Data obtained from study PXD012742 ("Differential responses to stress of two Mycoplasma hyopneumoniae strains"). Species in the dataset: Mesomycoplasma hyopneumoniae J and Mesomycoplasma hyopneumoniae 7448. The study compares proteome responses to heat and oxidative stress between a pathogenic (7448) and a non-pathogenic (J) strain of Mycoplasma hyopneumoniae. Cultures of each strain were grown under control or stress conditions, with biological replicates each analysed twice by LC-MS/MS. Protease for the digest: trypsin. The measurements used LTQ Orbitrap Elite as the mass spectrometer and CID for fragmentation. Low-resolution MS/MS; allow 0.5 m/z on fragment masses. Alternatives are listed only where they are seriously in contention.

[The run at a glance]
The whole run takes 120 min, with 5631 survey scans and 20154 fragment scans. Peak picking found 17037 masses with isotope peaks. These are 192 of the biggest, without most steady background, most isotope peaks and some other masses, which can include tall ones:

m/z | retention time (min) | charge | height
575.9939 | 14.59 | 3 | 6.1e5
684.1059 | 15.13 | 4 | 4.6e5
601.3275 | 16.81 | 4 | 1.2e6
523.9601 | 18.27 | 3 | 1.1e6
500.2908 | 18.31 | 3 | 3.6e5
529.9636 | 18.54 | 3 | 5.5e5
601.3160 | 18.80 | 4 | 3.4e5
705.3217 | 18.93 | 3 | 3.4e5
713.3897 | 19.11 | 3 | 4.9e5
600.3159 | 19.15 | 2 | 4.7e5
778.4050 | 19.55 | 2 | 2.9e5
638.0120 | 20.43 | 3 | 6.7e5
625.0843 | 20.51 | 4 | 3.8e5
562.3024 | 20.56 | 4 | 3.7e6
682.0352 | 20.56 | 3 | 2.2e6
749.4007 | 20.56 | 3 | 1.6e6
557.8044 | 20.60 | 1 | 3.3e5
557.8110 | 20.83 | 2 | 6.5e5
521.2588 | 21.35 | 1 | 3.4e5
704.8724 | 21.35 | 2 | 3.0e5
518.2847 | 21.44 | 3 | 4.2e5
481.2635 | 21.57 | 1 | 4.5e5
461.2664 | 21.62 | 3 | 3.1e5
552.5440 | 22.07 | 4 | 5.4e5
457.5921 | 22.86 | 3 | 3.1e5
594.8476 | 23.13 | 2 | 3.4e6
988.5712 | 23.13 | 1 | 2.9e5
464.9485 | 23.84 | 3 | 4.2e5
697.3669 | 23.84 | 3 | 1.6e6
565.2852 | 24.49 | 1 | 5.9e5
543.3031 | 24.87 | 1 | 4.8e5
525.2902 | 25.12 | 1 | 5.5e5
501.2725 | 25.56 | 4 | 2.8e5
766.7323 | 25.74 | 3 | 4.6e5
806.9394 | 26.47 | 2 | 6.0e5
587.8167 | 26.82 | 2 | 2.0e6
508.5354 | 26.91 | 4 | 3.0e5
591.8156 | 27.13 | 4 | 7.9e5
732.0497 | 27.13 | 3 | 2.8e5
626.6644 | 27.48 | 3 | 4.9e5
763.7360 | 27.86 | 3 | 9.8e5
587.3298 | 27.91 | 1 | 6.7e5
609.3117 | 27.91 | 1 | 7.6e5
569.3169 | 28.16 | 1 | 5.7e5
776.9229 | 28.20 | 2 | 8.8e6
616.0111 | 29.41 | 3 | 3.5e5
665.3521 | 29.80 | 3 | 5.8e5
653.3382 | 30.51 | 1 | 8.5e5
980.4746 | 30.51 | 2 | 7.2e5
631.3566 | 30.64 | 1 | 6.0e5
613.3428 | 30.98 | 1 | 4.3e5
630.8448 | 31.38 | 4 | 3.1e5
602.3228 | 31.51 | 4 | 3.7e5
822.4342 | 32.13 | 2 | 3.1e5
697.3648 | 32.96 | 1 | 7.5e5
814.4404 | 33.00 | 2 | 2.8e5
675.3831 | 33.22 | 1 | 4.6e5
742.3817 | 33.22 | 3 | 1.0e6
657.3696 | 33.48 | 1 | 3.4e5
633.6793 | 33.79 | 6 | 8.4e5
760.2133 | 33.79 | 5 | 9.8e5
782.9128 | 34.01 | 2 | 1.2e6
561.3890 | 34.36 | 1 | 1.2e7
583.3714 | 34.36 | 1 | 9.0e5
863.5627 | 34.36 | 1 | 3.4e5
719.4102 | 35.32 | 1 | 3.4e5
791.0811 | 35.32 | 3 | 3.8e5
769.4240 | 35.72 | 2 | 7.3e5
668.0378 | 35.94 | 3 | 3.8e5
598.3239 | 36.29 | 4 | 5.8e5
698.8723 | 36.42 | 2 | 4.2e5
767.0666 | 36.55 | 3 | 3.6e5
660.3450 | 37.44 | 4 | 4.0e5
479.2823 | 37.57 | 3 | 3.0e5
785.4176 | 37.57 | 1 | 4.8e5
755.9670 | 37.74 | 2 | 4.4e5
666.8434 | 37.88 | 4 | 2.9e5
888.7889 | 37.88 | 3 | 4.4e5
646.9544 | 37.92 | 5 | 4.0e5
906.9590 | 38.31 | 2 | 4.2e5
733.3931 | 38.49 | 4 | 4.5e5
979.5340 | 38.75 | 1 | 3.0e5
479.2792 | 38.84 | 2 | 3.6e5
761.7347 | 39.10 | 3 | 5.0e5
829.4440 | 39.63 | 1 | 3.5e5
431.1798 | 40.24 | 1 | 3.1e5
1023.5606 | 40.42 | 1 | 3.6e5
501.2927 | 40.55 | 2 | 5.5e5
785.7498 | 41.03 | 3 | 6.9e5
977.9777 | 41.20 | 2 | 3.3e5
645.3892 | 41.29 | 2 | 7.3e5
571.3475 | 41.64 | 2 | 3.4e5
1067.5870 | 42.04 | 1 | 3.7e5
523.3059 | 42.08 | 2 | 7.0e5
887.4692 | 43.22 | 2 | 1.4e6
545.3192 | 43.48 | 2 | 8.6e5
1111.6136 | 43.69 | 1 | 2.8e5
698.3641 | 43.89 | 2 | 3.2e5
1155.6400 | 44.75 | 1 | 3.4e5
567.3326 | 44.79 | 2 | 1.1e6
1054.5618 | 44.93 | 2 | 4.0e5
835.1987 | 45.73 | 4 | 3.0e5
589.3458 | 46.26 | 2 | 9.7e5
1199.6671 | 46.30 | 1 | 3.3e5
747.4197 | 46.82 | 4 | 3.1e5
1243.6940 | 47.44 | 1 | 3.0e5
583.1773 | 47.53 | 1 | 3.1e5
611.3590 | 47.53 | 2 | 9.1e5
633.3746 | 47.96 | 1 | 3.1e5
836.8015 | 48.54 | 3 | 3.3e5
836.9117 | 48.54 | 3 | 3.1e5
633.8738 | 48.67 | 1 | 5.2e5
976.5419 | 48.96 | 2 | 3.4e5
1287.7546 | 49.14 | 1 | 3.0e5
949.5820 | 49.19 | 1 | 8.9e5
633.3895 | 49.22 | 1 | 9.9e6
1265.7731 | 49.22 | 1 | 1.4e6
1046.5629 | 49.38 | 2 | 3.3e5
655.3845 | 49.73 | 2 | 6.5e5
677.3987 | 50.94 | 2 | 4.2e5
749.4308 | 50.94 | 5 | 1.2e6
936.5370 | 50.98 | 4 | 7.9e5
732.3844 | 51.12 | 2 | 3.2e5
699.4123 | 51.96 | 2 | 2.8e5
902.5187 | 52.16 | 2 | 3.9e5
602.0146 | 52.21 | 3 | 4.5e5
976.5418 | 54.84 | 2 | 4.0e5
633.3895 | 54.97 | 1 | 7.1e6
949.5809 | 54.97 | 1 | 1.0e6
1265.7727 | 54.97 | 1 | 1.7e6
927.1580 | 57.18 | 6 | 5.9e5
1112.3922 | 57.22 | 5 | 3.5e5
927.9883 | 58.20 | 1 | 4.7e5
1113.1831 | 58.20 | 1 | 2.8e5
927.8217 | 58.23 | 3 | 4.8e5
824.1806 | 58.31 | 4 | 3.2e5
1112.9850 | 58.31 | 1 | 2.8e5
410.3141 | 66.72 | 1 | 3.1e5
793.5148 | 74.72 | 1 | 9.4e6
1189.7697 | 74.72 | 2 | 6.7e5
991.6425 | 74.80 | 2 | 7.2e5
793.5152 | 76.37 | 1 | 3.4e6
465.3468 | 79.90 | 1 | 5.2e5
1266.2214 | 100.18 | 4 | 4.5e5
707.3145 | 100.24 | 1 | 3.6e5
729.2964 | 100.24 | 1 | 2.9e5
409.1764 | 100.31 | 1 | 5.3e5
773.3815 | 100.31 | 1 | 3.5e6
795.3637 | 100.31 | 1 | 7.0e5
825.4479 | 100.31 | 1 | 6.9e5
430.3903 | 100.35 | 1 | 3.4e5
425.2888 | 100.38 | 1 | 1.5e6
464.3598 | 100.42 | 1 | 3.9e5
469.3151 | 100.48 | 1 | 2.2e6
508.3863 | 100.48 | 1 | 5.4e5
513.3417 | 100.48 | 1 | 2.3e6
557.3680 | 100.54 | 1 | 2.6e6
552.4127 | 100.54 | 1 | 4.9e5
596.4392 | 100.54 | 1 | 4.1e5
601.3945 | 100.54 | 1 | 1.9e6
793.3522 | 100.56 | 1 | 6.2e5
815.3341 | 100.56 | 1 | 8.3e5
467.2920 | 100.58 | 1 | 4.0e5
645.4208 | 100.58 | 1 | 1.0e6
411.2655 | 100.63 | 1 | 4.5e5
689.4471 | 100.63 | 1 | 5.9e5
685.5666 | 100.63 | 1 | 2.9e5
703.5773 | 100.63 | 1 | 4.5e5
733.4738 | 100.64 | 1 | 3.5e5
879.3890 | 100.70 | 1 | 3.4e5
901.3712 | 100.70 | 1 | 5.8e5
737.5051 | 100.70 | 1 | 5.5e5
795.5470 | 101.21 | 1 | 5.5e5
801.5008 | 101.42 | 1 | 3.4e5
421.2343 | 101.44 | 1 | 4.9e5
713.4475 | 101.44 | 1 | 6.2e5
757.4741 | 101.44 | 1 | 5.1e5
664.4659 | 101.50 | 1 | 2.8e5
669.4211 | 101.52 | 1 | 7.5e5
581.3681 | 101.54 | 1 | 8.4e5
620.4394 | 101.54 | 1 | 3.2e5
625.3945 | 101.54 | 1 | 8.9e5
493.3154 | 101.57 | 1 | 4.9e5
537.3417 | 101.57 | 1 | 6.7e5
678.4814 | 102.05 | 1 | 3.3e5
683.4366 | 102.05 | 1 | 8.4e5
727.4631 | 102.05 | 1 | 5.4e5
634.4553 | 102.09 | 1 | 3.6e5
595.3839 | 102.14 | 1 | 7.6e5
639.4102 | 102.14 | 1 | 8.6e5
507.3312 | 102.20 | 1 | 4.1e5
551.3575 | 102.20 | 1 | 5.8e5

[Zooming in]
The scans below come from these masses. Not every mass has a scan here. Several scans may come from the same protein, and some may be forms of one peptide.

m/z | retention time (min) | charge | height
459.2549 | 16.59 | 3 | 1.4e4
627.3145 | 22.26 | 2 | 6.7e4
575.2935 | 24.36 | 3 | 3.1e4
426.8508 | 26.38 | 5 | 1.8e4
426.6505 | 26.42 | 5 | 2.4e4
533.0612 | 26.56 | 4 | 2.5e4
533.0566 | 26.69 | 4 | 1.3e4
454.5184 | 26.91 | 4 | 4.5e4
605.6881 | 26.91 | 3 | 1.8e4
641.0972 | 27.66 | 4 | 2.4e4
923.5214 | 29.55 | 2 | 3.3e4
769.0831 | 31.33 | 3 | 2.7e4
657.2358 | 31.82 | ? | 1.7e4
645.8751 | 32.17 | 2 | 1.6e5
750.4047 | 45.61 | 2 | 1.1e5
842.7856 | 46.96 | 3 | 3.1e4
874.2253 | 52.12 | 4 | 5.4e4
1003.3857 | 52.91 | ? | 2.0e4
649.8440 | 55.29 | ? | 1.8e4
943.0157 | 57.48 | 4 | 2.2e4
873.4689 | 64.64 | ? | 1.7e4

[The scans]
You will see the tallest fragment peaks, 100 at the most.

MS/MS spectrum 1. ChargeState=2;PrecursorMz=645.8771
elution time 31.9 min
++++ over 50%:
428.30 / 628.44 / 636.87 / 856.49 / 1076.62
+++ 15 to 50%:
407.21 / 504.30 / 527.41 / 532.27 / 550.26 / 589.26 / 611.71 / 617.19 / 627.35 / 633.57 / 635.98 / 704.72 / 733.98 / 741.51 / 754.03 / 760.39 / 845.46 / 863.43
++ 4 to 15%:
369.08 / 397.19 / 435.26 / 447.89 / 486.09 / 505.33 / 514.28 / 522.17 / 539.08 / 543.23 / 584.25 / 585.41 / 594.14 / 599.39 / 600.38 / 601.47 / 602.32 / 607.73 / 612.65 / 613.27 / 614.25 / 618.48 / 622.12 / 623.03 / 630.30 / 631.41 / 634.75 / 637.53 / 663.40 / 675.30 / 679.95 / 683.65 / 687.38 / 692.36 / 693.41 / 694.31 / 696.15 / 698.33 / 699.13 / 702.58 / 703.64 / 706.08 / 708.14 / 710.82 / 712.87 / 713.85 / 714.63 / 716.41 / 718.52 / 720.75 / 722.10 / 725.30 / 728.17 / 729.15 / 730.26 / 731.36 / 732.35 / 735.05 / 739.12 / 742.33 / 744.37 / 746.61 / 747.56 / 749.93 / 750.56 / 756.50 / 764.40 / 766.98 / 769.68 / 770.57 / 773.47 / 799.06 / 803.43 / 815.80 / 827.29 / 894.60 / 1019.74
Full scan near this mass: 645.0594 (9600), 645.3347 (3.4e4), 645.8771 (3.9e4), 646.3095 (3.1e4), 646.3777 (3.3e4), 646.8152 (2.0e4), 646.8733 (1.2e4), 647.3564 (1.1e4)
Annotation:
m/z 428.30: y4
m/z 527.41: y5 +V
m/z 628.44: y6 +T
m/z 741.51: y7 +I
m/z 856.49: y8 +D
m/z 1019.74: y9 +Y
m/z 1076.62: y10 +G
m/z 435.26: b4
m/z 550.26: b5 +D
m/z 663.40: b6 +I
m/z 764.40: b7 +T
m/z 863.43: b8 +V
m/z 532.27: b5-H2O
m/z 845.46: b8-H2O
m/z 407.21: a4
m/z 636.87: parent-H2O++
m/z 742.33: y7 iso1
Call: LTGYDITVPLAK [confident]
From: Pyruvate dehydrogenase (pdhB, Q4A8P8)

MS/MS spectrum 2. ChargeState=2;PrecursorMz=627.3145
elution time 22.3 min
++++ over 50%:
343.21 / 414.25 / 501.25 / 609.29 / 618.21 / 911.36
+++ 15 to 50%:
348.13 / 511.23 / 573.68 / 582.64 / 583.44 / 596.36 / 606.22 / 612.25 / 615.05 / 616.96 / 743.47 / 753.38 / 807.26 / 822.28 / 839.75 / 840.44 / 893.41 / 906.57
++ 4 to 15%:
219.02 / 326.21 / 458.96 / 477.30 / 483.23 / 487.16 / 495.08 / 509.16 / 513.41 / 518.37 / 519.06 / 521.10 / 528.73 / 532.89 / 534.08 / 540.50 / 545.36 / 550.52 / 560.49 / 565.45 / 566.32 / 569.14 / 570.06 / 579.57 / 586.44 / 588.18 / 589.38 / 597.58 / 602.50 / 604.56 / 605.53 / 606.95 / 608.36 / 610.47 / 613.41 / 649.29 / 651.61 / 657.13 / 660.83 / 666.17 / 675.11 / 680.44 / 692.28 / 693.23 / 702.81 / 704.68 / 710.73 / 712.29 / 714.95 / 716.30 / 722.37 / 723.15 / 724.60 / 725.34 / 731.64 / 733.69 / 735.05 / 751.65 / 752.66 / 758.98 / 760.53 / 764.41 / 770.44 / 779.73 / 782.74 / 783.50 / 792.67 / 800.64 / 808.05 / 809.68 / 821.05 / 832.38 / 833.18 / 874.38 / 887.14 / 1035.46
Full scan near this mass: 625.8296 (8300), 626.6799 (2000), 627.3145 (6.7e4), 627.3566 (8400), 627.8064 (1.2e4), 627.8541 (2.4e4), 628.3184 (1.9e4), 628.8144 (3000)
Annotation:
m/z 343.21: y3 +PAR
m/z 414.25: y4 +A
m/z 501.25: y5 +S
m/z 743.47: y7 +LE
m/z 906.57: y8 +Y
m/z 1035.46: y9 +E
m/z 518.37: y9++
m/z 219.02: b2 +AF
m/z 348.13: b3 +E
m/z 511.23: b4 +Y
m/z 753.38: b6 +LE
m/z 840.44: b7 +S
m/z 911.36: b8 +A
m/z 326.21: y3-NH3
m/z 893.41: b8-H2O
m/z 483.23: a4 or y5-H2O
m/z 618.21: parent-H2O++
Call: AFEYLESAPAR [confident]
From: Pyruvate dehydrogenase (pdhB, Q4A8P8)

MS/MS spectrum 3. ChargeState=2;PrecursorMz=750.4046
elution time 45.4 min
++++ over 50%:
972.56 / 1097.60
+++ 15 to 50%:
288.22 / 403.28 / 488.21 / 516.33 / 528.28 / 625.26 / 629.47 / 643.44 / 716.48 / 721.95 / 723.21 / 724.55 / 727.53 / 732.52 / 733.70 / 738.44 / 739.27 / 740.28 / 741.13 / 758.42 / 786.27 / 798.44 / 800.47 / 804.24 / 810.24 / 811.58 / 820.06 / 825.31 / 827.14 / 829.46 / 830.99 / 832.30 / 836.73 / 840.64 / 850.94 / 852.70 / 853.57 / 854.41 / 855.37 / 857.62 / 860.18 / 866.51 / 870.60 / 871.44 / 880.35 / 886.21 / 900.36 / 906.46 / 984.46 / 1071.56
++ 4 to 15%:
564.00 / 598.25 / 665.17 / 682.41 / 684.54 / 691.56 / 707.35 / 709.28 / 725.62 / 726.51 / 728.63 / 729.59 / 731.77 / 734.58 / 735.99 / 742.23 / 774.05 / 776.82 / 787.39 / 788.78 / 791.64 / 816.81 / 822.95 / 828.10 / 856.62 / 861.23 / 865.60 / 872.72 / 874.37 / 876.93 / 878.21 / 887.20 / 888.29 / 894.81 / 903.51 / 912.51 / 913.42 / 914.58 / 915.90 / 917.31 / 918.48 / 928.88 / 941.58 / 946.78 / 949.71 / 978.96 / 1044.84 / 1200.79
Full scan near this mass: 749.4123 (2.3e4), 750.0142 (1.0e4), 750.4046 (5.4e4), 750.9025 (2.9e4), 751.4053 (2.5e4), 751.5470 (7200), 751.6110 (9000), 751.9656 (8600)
Annotation:
m/z 288.22: y2 +LR
m/z 403.28: y3 +D
m/z 516.33: y4 +I
m/z 629.47: y5 +L
m/z 758.42: y6 +E
m/z 857.62: y7 +V
m/z 972.56: y8 +D
m/z 1071.56: y9 +V
m/z 1200.79: y10 +E
m/z 528.28: b5
m/z 871.44: b8 +DVE
m/z 984.46: b9 +L
m/z 1097.60: b10 +I
m/z 625.26: b6-H2O
m/z 741.13: parent-H2O++
Call: GLEEVDVELIDLR [confident]
From: Pyruvate dehydrogenase (pdhB, Q4A8P8)

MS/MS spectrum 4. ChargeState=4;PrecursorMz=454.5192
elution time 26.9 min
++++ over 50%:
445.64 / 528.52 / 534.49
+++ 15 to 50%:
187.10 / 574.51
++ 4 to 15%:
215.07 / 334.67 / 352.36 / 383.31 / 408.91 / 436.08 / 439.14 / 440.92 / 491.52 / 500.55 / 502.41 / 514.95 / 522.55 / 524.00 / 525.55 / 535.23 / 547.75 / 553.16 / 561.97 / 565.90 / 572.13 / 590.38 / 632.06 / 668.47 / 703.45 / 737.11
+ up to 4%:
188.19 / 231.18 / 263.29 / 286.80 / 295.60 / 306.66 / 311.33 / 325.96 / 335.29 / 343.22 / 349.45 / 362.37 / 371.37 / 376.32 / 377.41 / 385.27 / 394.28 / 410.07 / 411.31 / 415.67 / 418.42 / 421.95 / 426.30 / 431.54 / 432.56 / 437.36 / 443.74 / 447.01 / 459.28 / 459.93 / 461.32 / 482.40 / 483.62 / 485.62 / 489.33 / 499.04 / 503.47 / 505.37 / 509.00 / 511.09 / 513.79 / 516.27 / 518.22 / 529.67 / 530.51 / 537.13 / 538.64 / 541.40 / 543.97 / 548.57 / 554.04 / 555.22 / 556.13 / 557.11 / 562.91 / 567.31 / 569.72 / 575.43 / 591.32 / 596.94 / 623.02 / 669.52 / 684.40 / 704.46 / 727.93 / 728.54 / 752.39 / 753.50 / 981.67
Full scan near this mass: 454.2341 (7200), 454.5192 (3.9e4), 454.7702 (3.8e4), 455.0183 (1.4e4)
Annotation:
m/z 461.32: y4
m/z 590.38: y5 +E
m/z 703.45: y6 +I
m/z 352.36: y6++
m/z 408.91: y7++ +I
m/z 524.00: y9++ +ET
m/z 574.51: y10++ +T
m/z 632.06: y11++ +D
m/z 737.11: y13++ +PL
m/z 534.49: y14+++ +K
m/z 215.07: b2 +TI
m/z 668.47: b6
m/z 385.27: b7++ +T
m/z 500.55: b9++ +ET
m/z 528.52: y14-H2O+++
m/z 440.92: b8-H2O++
m/z 187.10: a2
m/z 572.13: y15+++ or y5-H2O
m/z 591.32: y5 iso1
m/z 669.52: b6 iso1
m/z 704.46: y6 iso1
Call: TIKPLDTETIIESVKK [confident]
From: Pyruvate dehydrogenase (pdhB, Q4A8P8)

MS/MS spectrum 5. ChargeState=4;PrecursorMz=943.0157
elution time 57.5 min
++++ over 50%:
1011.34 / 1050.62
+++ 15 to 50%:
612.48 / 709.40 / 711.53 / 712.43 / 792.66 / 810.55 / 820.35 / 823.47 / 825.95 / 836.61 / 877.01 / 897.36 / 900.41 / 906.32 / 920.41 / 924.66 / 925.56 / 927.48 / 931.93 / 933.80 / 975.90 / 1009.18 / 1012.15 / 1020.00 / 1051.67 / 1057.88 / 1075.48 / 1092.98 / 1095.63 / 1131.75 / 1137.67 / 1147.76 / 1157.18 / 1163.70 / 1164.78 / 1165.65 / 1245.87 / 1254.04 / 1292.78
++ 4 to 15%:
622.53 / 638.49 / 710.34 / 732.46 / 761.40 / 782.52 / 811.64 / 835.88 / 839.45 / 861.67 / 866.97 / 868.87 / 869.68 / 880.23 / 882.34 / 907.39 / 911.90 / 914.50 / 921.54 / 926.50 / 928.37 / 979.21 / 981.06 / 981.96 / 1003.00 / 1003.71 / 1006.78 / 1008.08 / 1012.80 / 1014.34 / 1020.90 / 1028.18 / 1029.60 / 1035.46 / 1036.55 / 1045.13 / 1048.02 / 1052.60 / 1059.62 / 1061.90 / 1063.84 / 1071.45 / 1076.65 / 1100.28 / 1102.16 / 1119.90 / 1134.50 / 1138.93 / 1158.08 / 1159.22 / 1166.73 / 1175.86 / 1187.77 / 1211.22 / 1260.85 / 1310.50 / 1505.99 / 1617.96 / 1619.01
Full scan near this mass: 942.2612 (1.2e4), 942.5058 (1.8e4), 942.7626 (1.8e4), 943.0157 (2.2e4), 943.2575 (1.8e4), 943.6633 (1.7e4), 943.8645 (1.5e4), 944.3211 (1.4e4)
Annotation:
m/z 622.53: y5
m/z 709.40: y6 +S
m/z 823.47: y7 +N
m/z 1292.78: y11
m/z 1011.34: y17++
m/z 1075.48: y18++ +K
m/z 612.48: b5
m/z 711.53: b6 +V
m/z 810.55: b7 +V
m/z 897.36: b8 +S
m/z 1260.85: b11 +SYL
m/z 1617.96: b14 +DEL
m/z 1035.46: b18++
m/z 1092.98: b19++ +D
m/z 906.32: b23+++
m/z 710.34: y6 iso1
m/z 712.43: b6 iso1
m/z 811.64: b7 iso1
m/z 1619.01: b14 iso1
Call: NRDILVVSSYLDELKPIIDKYQIIN[+0.9840]NSVNYAR with an M+2 precursor [tentative]; alternatively NRDILVVSSYLDELKPIIDKYQ[+0.9840]IINNSVNYAR with an M+2 precursor [doubtful]; alternatively NRDILVVSSYLDELKPIIDKYQIINNSVNYAR with an M+3 precursor [doubtful]; alternatively NRDILVVSSYLDELKPIIDKYQIINN[+0.9840]SVNYAR with an M+2 precursor [doubtful]
From: Probable cytosol aminopeptidase (pepA, Q4A7Q8)

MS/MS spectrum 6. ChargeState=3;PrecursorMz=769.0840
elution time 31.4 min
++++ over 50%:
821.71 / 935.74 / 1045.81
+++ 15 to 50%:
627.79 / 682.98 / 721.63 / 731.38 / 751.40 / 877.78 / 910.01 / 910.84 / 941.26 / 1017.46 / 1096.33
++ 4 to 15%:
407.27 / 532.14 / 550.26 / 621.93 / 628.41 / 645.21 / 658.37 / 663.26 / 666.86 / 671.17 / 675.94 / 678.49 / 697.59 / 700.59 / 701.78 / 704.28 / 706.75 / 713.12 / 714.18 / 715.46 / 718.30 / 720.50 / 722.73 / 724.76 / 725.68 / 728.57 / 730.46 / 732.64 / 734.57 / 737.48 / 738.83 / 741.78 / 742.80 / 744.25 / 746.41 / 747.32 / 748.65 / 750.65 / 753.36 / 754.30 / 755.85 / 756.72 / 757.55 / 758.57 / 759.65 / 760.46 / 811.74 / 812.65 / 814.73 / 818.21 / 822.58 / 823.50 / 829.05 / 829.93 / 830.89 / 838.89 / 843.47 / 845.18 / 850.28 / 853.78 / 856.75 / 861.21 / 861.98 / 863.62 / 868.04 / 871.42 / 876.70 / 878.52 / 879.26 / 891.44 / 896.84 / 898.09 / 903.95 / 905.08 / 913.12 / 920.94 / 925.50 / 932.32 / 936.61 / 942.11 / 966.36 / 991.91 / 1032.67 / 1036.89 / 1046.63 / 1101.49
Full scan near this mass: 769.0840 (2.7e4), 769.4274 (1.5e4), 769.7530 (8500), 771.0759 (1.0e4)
Annotation:
m/z 721.63: y13++
m/z 821.71: y15++ +TV
m/z 935.74: y17++ +DI
m/z 1017.46: y18++ +Y
m/z 1045.81: y19++ +G
m/z 697.59: y19+++
m/z 1096.33: y20++ +T
m/z 731.38: y20+++
m/z 550.26: b5
m/z 663.26: b6 +I
m/z 715.46: y6-NH3
Call: LTGYDITVPLAKGENFHSITK with an M+1 precursor [leaning]; alternatively LTGYDITVPLAKGEN[+0.9840]FHSITK [doubtful]
From: Pyruvate dehydrogenase (pdhB, Q4A8P8)

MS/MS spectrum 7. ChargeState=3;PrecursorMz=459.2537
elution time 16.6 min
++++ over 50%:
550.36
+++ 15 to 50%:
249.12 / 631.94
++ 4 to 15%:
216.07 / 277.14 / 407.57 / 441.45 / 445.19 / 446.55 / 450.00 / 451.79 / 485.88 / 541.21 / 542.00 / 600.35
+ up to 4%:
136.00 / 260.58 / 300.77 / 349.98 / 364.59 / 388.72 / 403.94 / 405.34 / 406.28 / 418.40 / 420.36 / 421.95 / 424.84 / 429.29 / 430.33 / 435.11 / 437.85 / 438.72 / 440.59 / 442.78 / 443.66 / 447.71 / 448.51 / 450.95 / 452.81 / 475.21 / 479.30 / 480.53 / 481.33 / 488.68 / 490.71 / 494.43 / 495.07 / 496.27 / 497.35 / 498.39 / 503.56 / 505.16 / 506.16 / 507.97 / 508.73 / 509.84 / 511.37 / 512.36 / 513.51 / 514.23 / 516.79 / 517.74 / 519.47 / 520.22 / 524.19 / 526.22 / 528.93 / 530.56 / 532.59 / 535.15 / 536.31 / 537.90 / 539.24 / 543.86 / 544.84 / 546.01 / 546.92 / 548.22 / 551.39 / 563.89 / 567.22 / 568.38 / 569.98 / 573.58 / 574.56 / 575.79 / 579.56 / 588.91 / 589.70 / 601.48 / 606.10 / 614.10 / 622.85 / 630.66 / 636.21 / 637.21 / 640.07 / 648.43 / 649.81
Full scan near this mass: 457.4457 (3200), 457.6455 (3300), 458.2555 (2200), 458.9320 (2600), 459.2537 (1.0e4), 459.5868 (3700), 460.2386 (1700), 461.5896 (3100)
Annotation:
m/z 600.35: y5
m/z 485.88: y8++ +LEK
m/z 550.36: y9++ +E
m/z 631.94: y10++ +Y
m/z 277.14: b2 +IY
m/z 541.21: y9-H2O++
m/z 249.12: a2
m/z 601.48: y5 iso1
Call: IYELEKPLENK [leaning]
From: Myo-inositol catabolism protein (iolD, Q4A8D6), if the peptide is right

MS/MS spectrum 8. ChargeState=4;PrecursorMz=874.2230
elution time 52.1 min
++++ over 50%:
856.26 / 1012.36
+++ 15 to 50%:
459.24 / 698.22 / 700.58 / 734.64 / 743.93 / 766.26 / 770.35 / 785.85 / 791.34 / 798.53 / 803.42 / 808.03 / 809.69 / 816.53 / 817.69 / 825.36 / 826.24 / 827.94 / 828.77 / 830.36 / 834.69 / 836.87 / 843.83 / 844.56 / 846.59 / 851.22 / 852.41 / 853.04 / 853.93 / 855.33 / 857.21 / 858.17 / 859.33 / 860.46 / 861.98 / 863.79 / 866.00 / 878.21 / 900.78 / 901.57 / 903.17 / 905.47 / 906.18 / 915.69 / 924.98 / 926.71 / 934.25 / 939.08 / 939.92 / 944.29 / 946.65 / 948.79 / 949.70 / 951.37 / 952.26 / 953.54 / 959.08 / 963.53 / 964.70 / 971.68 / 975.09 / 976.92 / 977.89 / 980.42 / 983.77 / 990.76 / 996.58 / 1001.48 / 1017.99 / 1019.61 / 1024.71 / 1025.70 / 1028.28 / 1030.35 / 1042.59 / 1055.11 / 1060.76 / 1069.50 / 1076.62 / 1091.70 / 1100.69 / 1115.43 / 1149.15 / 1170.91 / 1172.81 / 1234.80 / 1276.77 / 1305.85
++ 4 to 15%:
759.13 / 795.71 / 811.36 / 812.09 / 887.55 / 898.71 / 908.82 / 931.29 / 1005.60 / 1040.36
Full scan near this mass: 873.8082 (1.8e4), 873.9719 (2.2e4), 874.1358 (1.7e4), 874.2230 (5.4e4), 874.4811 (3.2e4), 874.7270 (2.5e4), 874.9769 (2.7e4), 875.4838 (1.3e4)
Annotation: none made
Call: no confident match

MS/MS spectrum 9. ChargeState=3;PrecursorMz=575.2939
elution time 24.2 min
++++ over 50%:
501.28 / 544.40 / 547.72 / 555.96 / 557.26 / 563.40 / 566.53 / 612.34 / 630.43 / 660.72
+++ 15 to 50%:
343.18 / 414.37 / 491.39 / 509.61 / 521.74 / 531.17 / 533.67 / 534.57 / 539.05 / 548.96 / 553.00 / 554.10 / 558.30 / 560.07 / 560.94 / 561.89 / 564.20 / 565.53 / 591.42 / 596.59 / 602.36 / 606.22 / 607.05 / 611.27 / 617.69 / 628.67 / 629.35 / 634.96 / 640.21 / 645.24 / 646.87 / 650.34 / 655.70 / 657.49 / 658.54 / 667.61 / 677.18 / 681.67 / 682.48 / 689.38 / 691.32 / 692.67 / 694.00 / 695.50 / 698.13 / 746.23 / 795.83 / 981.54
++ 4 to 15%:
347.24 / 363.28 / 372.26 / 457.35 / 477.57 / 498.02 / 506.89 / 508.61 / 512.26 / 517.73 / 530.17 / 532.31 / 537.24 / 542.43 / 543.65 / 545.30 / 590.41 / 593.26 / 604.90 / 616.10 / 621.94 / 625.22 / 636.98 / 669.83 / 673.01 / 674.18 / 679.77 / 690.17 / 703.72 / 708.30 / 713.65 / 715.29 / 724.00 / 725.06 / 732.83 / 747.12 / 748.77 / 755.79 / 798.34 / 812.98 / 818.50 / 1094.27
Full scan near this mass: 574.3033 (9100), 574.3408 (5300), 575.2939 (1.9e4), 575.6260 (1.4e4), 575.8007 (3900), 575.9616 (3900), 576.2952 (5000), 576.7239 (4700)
Relative to scan 2, this peptide measures about 470.25 Da heavier. Recurring here: that scan's y4 and y5. Moved by the same mass: scan 2's b2 to 689.38 (b6 here), b3 to 818.50 (b7 here), b4 to 981.54 (b8 here).
Annotation:
m/z 414.37: y4
m/z 501.28: y5 +S
m/z 630.43: y6 +E
m/z 372.26: y7++ +L
m/z 755.79: y13++
m/z 812.98: y14++ +N
m/z 689.38: b6
m/z 818.50: b7 +E
m/z 981.54: b8 +Y
m/z 491.39: b8++
m/z 547.72: b9++ +L
m/z 612.34: b10++ +E
m/z 655.70: b11++ +S
m/z 343.18: y3 or b3
m/z 542.43: b5 or y14+++
m/z 691.32: y12++ or b12++
Call: VNEKAFEYLESAPAR [confident]
From: Pyruvate dehydrogenase (pdhB, Q4A8P8)

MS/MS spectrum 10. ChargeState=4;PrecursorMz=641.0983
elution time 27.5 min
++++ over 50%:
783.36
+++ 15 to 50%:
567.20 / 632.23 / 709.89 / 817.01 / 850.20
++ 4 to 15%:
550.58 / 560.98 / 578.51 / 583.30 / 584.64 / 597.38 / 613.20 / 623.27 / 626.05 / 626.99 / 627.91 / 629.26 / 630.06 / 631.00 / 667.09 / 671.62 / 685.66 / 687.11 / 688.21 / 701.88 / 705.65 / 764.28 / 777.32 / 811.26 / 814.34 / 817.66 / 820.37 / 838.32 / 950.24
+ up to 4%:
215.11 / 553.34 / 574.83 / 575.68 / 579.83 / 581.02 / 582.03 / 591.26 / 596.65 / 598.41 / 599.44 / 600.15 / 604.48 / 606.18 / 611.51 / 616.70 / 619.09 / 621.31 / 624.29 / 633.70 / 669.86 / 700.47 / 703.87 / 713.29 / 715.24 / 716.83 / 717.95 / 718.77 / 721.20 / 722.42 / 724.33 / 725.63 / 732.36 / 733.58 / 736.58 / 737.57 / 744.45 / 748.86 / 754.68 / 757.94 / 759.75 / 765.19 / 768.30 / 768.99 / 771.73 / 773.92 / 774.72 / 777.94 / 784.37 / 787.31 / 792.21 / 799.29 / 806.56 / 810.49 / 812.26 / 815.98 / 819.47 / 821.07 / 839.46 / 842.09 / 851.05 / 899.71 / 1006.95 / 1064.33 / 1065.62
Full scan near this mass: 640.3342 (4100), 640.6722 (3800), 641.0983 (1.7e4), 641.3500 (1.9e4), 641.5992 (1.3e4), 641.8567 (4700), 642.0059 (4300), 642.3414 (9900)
Annotation:
m/z 705.65: y6
m/z 850.20: y15++
m/z 567.20: y15+++
m/z 950.24: y17++ +TV
m/z 671.62: y18+++ +I
m/z 783.36: y21+++ +GYD
m/z 817.01: y22+++ +T
m/z 550.58: b5
Call: LTGYDITVPLAKGENFHSITKEK [tentative]
From: Pyruvate dehydrogenase (pdhB, Q4A8P8), if the peptide is right

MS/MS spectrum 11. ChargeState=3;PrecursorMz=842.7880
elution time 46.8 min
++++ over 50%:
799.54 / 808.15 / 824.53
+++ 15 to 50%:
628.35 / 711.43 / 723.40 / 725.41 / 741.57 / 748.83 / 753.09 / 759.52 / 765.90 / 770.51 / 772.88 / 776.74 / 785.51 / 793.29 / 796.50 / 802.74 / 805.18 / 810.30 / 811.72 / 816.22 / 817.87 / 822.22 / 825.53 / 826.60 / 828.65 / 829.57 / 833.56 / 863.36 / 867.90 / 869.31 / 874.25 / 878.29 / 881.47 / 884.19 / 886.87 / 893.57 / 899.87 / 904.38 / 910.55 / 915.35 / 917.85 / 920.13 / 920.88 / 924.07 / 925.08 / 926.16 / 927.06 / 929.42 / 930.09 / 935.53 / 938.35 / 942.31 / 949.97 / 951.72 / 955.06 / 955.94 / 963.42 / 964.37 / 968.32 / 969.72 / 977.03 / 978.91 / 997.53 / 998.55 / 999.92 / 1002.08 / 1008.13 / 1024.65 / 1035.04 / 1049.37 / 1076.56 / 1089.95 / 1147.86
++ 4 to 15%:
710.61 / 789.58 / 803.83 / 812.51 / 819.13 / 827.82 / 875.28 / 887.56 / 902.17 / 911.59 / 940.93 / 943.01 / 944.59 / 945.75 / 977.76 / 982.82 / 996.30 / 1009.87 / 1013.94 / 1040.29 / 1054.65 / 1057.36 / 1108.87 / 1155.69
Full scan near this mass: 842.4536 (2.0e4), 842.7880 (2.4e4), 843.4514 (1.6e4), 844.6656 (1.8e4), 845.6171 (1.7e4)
Annotation:
m/z 628.35: y6
m/z 741.57: y7 +I
m/z 1076.56: y10 +GYD
m/z 808.15: y15++
m/z 886.87: y17++ +SA
m/z 951.72: y18++ +E
m/z 949.97: b17++
Call: AFEYLESAPARLTGYDITVPLAK with an M+1 precursor [doubtful]
From: Pyruvate dehydrogenase (pdhB, Q4A8P8), if the peptide is right

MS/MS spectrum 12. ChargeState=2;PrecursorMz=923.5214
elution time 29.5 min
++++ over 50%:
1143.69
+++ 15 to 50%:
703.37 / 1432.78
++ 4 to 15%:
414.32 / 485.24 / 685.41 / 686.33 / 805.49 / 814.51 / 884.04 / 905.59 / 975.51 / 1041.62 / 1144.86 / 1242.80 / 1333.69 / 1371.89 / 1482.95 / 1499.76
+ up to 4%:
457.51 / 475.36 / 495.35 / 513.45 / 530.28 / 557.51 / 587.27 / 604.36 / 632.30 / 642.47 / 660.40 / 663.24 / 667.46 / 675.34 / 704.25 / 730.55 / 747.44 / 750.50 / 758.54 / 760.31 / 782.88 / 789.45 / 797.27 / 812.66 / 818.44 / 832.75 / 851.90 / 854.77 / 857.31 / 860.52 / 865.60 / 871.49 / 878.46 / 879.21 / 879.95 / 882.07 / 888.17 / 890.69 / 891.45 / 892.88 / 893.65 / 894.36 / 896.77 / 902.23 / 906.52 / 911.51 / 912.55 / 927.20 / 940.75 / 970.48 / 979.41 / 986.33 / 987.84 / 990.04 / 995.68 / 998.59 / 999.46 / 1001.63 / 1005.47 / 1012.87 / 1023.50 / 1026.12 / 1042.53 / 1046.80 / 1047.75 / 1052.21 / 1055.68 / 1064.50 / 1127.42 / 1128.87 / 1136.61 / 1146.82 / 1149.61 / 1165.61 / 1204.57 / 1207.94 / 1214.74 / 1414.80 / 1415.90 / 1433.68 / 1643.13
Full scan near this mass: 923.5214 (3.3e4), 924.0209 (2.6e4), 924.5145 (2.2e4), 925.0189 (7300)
Annotation:
m/z 414.32: y4
m/z 513.45: y5 +V
m/z 642.47: y6 +E
m/z 805.49: y7 +Y
m/z 975.51: y9 +GI
m/z 1143.69: y11 +PA
m/z 1242.80: y12 +V
m/z 1371.89: y13 +E
m/z 1499.76: y14 +Q
m/z 814.51: y15++ +K
m/z 888.17: y16++ +F
m/z 475.36: b4
m/z 604.36: b5 +E
m/z 703.37: b6 +V
m/z 871.49: b8 +PA
m/z 1041.62: b10 +GI
m/z 1204.57: b11 +Y
m/z 1333.69: b12 +E
m/z 1432.78: b13 +V
m/z 587.27: b5-NH3
m/z 685.41: b6-H2O
m/z 911.51: b9-NH3
m/z 675.34: a6
m/z 686.33: b6-NH3 or y13++
m/z 704.25: b6 iso1
m/z 912.55: b9-NH3 iso1
m/z 1042.53: b10 iso1
m/z 1144.86: y11 iso1
m/z 1433.68: b13 iso1
Call: AFKQEVPAGIYEVPIGK [confident]
From: Pyruvate dehydrogenase (pdhB, Q4A8P8)

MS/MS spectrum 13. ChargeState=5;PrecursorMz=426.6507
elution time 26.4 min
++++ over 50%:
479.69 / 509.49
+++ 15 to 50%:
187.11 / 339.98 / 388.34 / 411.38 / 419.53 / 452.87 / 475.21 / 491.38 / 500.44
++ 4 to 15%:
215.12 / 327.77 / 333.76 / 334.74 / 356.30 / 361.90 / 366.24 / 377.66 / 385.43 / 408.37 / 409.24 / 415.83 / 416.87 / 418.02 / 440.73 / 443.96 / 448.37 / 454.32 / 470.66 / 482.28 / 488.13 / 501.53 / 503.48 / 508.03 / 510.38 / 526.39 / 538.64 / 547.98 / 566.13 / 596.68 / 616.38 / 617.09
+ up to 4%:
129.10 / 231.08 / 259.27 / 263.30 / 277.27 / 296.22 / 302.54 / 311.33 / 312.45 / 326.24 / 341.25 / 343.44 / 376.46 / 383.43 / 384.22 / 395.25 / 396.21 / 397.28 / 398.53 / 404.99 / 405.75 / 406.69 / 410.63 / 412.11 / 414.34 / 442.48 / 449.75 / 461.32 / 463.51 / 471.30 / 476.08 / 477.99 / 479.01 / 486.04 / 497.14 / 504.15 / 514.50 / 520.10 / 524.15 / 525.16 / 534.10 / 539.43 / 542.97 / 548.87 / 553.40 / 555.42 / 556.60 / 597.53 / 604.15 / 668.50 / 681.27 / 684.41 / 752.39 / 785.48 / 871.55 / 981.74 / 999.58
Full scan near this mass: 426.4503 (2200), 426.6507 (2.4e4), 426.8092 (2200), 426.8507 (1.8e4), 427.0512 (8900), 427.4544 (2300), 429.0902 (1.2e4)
Against scan 4, the neutral mass is about 314.17 Da heavier. Recurring here: scan 4's b6. Shifted by that mass, divided by the ion's charge: scan 4's y6++ to 509.49 (y9++ here), y7++ to 566.13 (y10++ here).
Annotation:
m/z 461.32: y4
m/z 388.34: y7++ +SVK
m/z 452.87: y8++ +E
m/z 509.49: y9++ +I
m/z 339.98: y9+++
m/z 566.13: y10++ +I
m/z 377.66: y10+++
m/z 616.38: y11++ +T
m/z 411.38: y11+++
m/z 488.13: y13+++ +TE
m/z 526.39: y14+++ +D
m/z 668.50: b6
m/z 491.38: b9-H2O++
m/z 547.98: b10-H2O++
m/z 187.11: a2
m/z 500.44: b9++ or y9-H2O++
Call: TIKPLDTETIIESVKKTGR [confident]
From: Pyruvate dehydrogenase (pdhB, Q4A8P8)

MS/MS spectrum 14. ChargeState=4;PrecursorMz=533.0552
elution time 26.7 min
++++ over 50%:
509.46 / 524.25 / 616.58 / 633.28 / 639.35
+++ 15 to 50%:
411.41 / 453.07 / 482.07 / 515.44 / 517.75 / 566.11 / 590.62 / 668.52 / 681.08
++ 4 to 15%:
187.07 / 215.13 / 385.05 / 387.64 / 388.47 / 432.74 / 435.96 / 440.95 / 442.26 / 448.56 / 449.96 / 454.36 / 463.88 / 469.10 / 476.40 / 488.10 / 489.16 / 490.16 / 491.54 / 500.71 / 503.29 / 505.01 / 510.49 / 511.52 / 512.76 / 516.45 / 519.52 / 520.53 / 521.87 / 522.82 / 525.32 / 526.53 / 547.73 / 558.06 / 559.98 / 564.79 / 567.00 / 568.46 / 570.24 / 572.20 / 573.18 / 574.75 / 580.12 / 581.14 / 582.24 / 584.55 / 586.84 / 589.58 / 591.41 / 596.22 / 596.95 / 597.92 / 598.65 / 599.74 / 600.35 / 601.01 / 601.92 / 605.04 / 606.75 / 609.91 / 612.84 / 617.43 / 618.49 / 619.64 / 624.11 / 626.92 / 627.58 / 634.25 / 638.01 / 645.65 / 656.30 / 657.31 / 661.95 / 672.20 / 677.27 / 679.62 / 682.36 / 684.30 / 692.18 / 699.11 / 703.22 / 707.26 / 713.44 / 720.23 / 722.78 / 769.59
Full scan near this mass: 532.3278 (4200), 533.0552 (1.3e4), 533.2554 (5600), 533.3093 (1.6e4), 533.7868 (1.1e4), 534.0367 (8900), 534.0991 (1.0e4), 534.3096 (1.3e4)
The same neutral mass as scan 13, in a different charge state and at about the same time. Shared peaks include that scan's b6, y9++, y10++ and y11++.
Annotation:
m/z 509.46: y9++
m/z 566.11: y10++ +I
m/z 616.58: y11++ +T
m/z 681.08: y12++ +E
m/z 639.35: y17+++
m/z 668.52: b6
m/z 769.59: b7 +T
m/z 449.96: b8++ +E
m/z 187.07: a2
m/z 633.28: b17+++ or y17-H2O+++
Call: TIKPLDTETIIESVKKTGR [fairly confident]
From: Pyruvate dehydrogenase (pdhB, Q4A8P8)

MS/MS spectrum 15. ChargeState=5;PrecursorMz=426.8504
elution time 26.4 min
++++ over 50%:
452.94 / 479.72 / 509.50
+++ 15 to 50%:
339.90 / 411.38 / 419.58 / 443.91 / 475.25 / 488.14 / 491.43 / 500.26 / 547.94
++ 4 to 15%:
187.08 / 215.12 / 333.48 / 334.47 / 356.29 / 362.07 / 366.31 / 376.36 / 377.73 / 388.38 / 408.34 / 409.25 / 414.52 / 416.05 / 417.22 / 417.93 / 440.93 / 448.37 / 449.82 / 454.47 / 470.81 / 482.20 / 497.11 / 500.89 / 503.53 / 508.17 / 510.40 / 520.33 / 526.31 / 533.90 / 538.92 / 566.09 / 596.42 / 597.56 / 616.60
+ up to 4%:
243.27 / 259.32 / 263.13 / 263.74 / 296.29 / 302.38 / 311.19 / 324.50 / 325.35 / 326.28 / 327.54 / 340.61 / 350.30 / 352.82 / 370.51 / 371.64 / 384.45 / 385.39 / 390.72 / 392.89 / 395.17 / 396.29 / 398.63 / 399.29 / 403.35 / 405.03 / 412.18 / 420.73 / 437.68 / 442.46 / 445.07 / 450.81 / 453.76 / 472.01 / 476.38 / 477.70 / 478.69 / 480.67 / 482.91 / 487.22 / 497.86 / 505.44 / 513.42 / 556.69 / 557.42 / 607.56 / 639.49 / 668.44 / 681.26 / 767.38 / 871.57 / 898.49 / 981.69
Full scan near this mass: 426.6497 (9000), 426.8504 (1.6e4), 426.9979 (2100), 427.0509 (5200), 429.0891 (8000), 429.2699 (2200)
Annotation:
m/z 388.38: y7++
m/z 452.94: y8++ +E
m/z 509.50: y9++ +I
m/z 339.90: y9+++
m/z 566.09: y10++ +I
m/z 377.73: y10+++
m/z 411.38: y11+++ +T
m/z 488.14: y13+++ +TE
m/z 526.31: y14+++ +D
m/z 215.12: b2 +TI
m/z 668.44: b6
m/z 449.82: b8++ +TE
m/z 491.43: b9-H2O++
m/z 547.94: b10-H2O++
m/z 187.08: a2
m/z 500.26: b9++ or y9-H2O++
Call: TIKPLDTETIIESVKKTGR with an M+1 precursor [confident]
From: Pyruvate dehydrogenase (pdhB, Q4A8P8)

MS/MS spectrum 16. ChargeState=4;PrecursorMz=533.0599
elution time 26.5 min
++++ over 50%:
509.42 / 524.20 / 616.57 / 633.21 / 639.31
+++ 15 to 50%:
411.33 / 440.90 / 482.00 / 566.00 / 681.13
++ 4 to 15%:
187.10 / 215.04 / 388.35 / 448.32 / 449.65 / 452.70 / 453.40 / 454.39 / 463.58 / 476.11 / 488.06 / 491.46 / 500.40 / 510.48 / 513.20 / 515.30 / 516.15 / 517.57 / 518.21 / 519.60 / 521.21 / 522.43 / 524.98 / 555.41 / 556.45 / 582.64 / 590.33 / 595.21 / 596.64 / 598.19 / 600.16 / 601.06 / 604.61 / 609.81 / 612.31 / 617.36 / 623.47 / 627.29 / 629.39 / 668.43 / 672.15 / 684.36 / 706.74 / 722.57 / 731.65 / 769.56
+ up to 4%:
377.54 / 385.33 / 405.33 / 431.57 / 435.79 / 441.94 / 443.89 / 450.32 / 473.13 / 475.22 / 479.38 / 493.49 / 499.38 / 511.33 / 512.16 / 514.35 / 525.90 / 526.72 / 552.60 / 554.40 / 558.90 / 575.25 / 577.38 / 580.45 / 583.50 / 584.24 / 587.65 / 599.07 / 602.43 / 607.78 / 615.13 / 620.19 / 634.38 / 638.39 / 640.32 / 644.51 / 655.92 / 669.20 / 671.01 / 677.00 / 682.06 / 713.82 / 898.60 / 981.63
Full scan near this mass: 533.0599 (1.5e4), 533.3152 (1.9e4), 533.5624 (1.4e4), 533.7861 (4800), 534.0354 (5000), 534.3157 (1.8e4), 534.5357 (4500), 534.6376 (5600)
Same neutral mass as scan 13, in a different charge state and at about the same time. Shared peaks include scan 13's b6, y8++, y9++, y10++, y11++, y11+++ and y13+++.
Annotation:
m/z 452.70: y8++
m/z 509.42: y9++ +I
m/z 566.00: y10++ +I
m/z 616.57: y11++ +T
m/z 411.33: y11+++
m/z 681.13: y12++ +E
m/z 488.06: y13+++ +T
m/z 639.31: y17+++
m/z 668.43: b6
m/z 769.56: b7 +T
m/z 898.60: b8 +E
m/z 672.15: y12-H2O++
m/z 440.90: b8-H2O++
m/z 187.10: a2
m/z 500.40: b9++ or y9-H2O++
Call: TIKPLDTETIIESVKKTGR [confident]
From: Pyruvate dehydrogenase (pdhB, Q4A8P8)

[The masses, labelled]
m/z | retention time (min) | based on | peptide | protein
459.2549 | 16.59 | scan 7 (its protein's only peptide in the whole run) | IYELEKPLENK (uncertain) | iolD, if the peptide is right (rests on one peptide)
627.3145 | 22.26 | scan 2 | AFEYLESAPAR | pdhB
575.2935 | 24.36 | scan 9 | VNEKAFEYLESAPAR | pdhB
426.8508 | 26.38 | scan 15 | TIKPLDTETIIESVKKTGR with an M+1 precursor | pdhB
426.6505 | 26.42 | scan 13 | TIKPLDTETIIESVKKTGR | pdhB
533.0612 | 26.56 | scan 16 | TIKPLDTETIIESVKKTGR | pdhB
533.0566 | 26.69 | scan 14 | TIKPLDTETIIESVKKTGR | pdhB
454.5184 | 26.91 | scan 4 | TIKPLDTETIIESVKK | pdhB
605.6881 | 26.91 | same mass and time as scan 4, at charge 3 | TIKPLDTETIIESVKK | pdhB
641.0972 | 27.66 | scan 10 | LTGYDITVPLAKGENFHSITKEK (uncertain) | pdhB, if the peptide is right
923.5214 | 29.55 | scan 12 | AFKQEVPAGIYEVPIGK | pdhB
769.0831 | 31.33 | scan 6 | LTGYDITVPLAKGENFHSITK with an M+1 precursor (uncertain) | pdhB
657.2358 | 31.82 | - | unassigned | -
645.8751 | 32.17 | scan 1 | LTGYDITVPLAK | pdhB
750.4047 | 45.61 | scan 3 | GLEEVDVELIDLR | pdhB
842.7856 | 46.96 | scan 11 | AFEYLESAPARLTGYDITVPLAK with an M+1 precursor (only a guess) | pdhB, if the peptide is right
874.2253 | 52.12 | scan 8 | unassigned | -
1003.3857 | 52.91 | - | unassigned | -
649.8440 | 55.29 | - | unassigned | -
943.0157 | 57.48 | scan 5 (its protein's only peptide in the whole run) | NRDILVVSSYLDELKPIIDKYQIIN[+0.9840]NSVNYAR with an M+2 precursor (uncertain) | pepA (rests on one peptide)
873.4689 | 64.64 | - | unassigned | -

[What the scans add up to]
- Scans 1, 2, 3, 4, 6, 9, 12, 13, 14, 15 and 16: 8 peptides of Pyruvate dehydrogenase (pdhB, Q4A8P8). These scans cover residues 184-200, 234-265 and 286-321 of its 334 residues. Scans 10 and 11 may belong here too.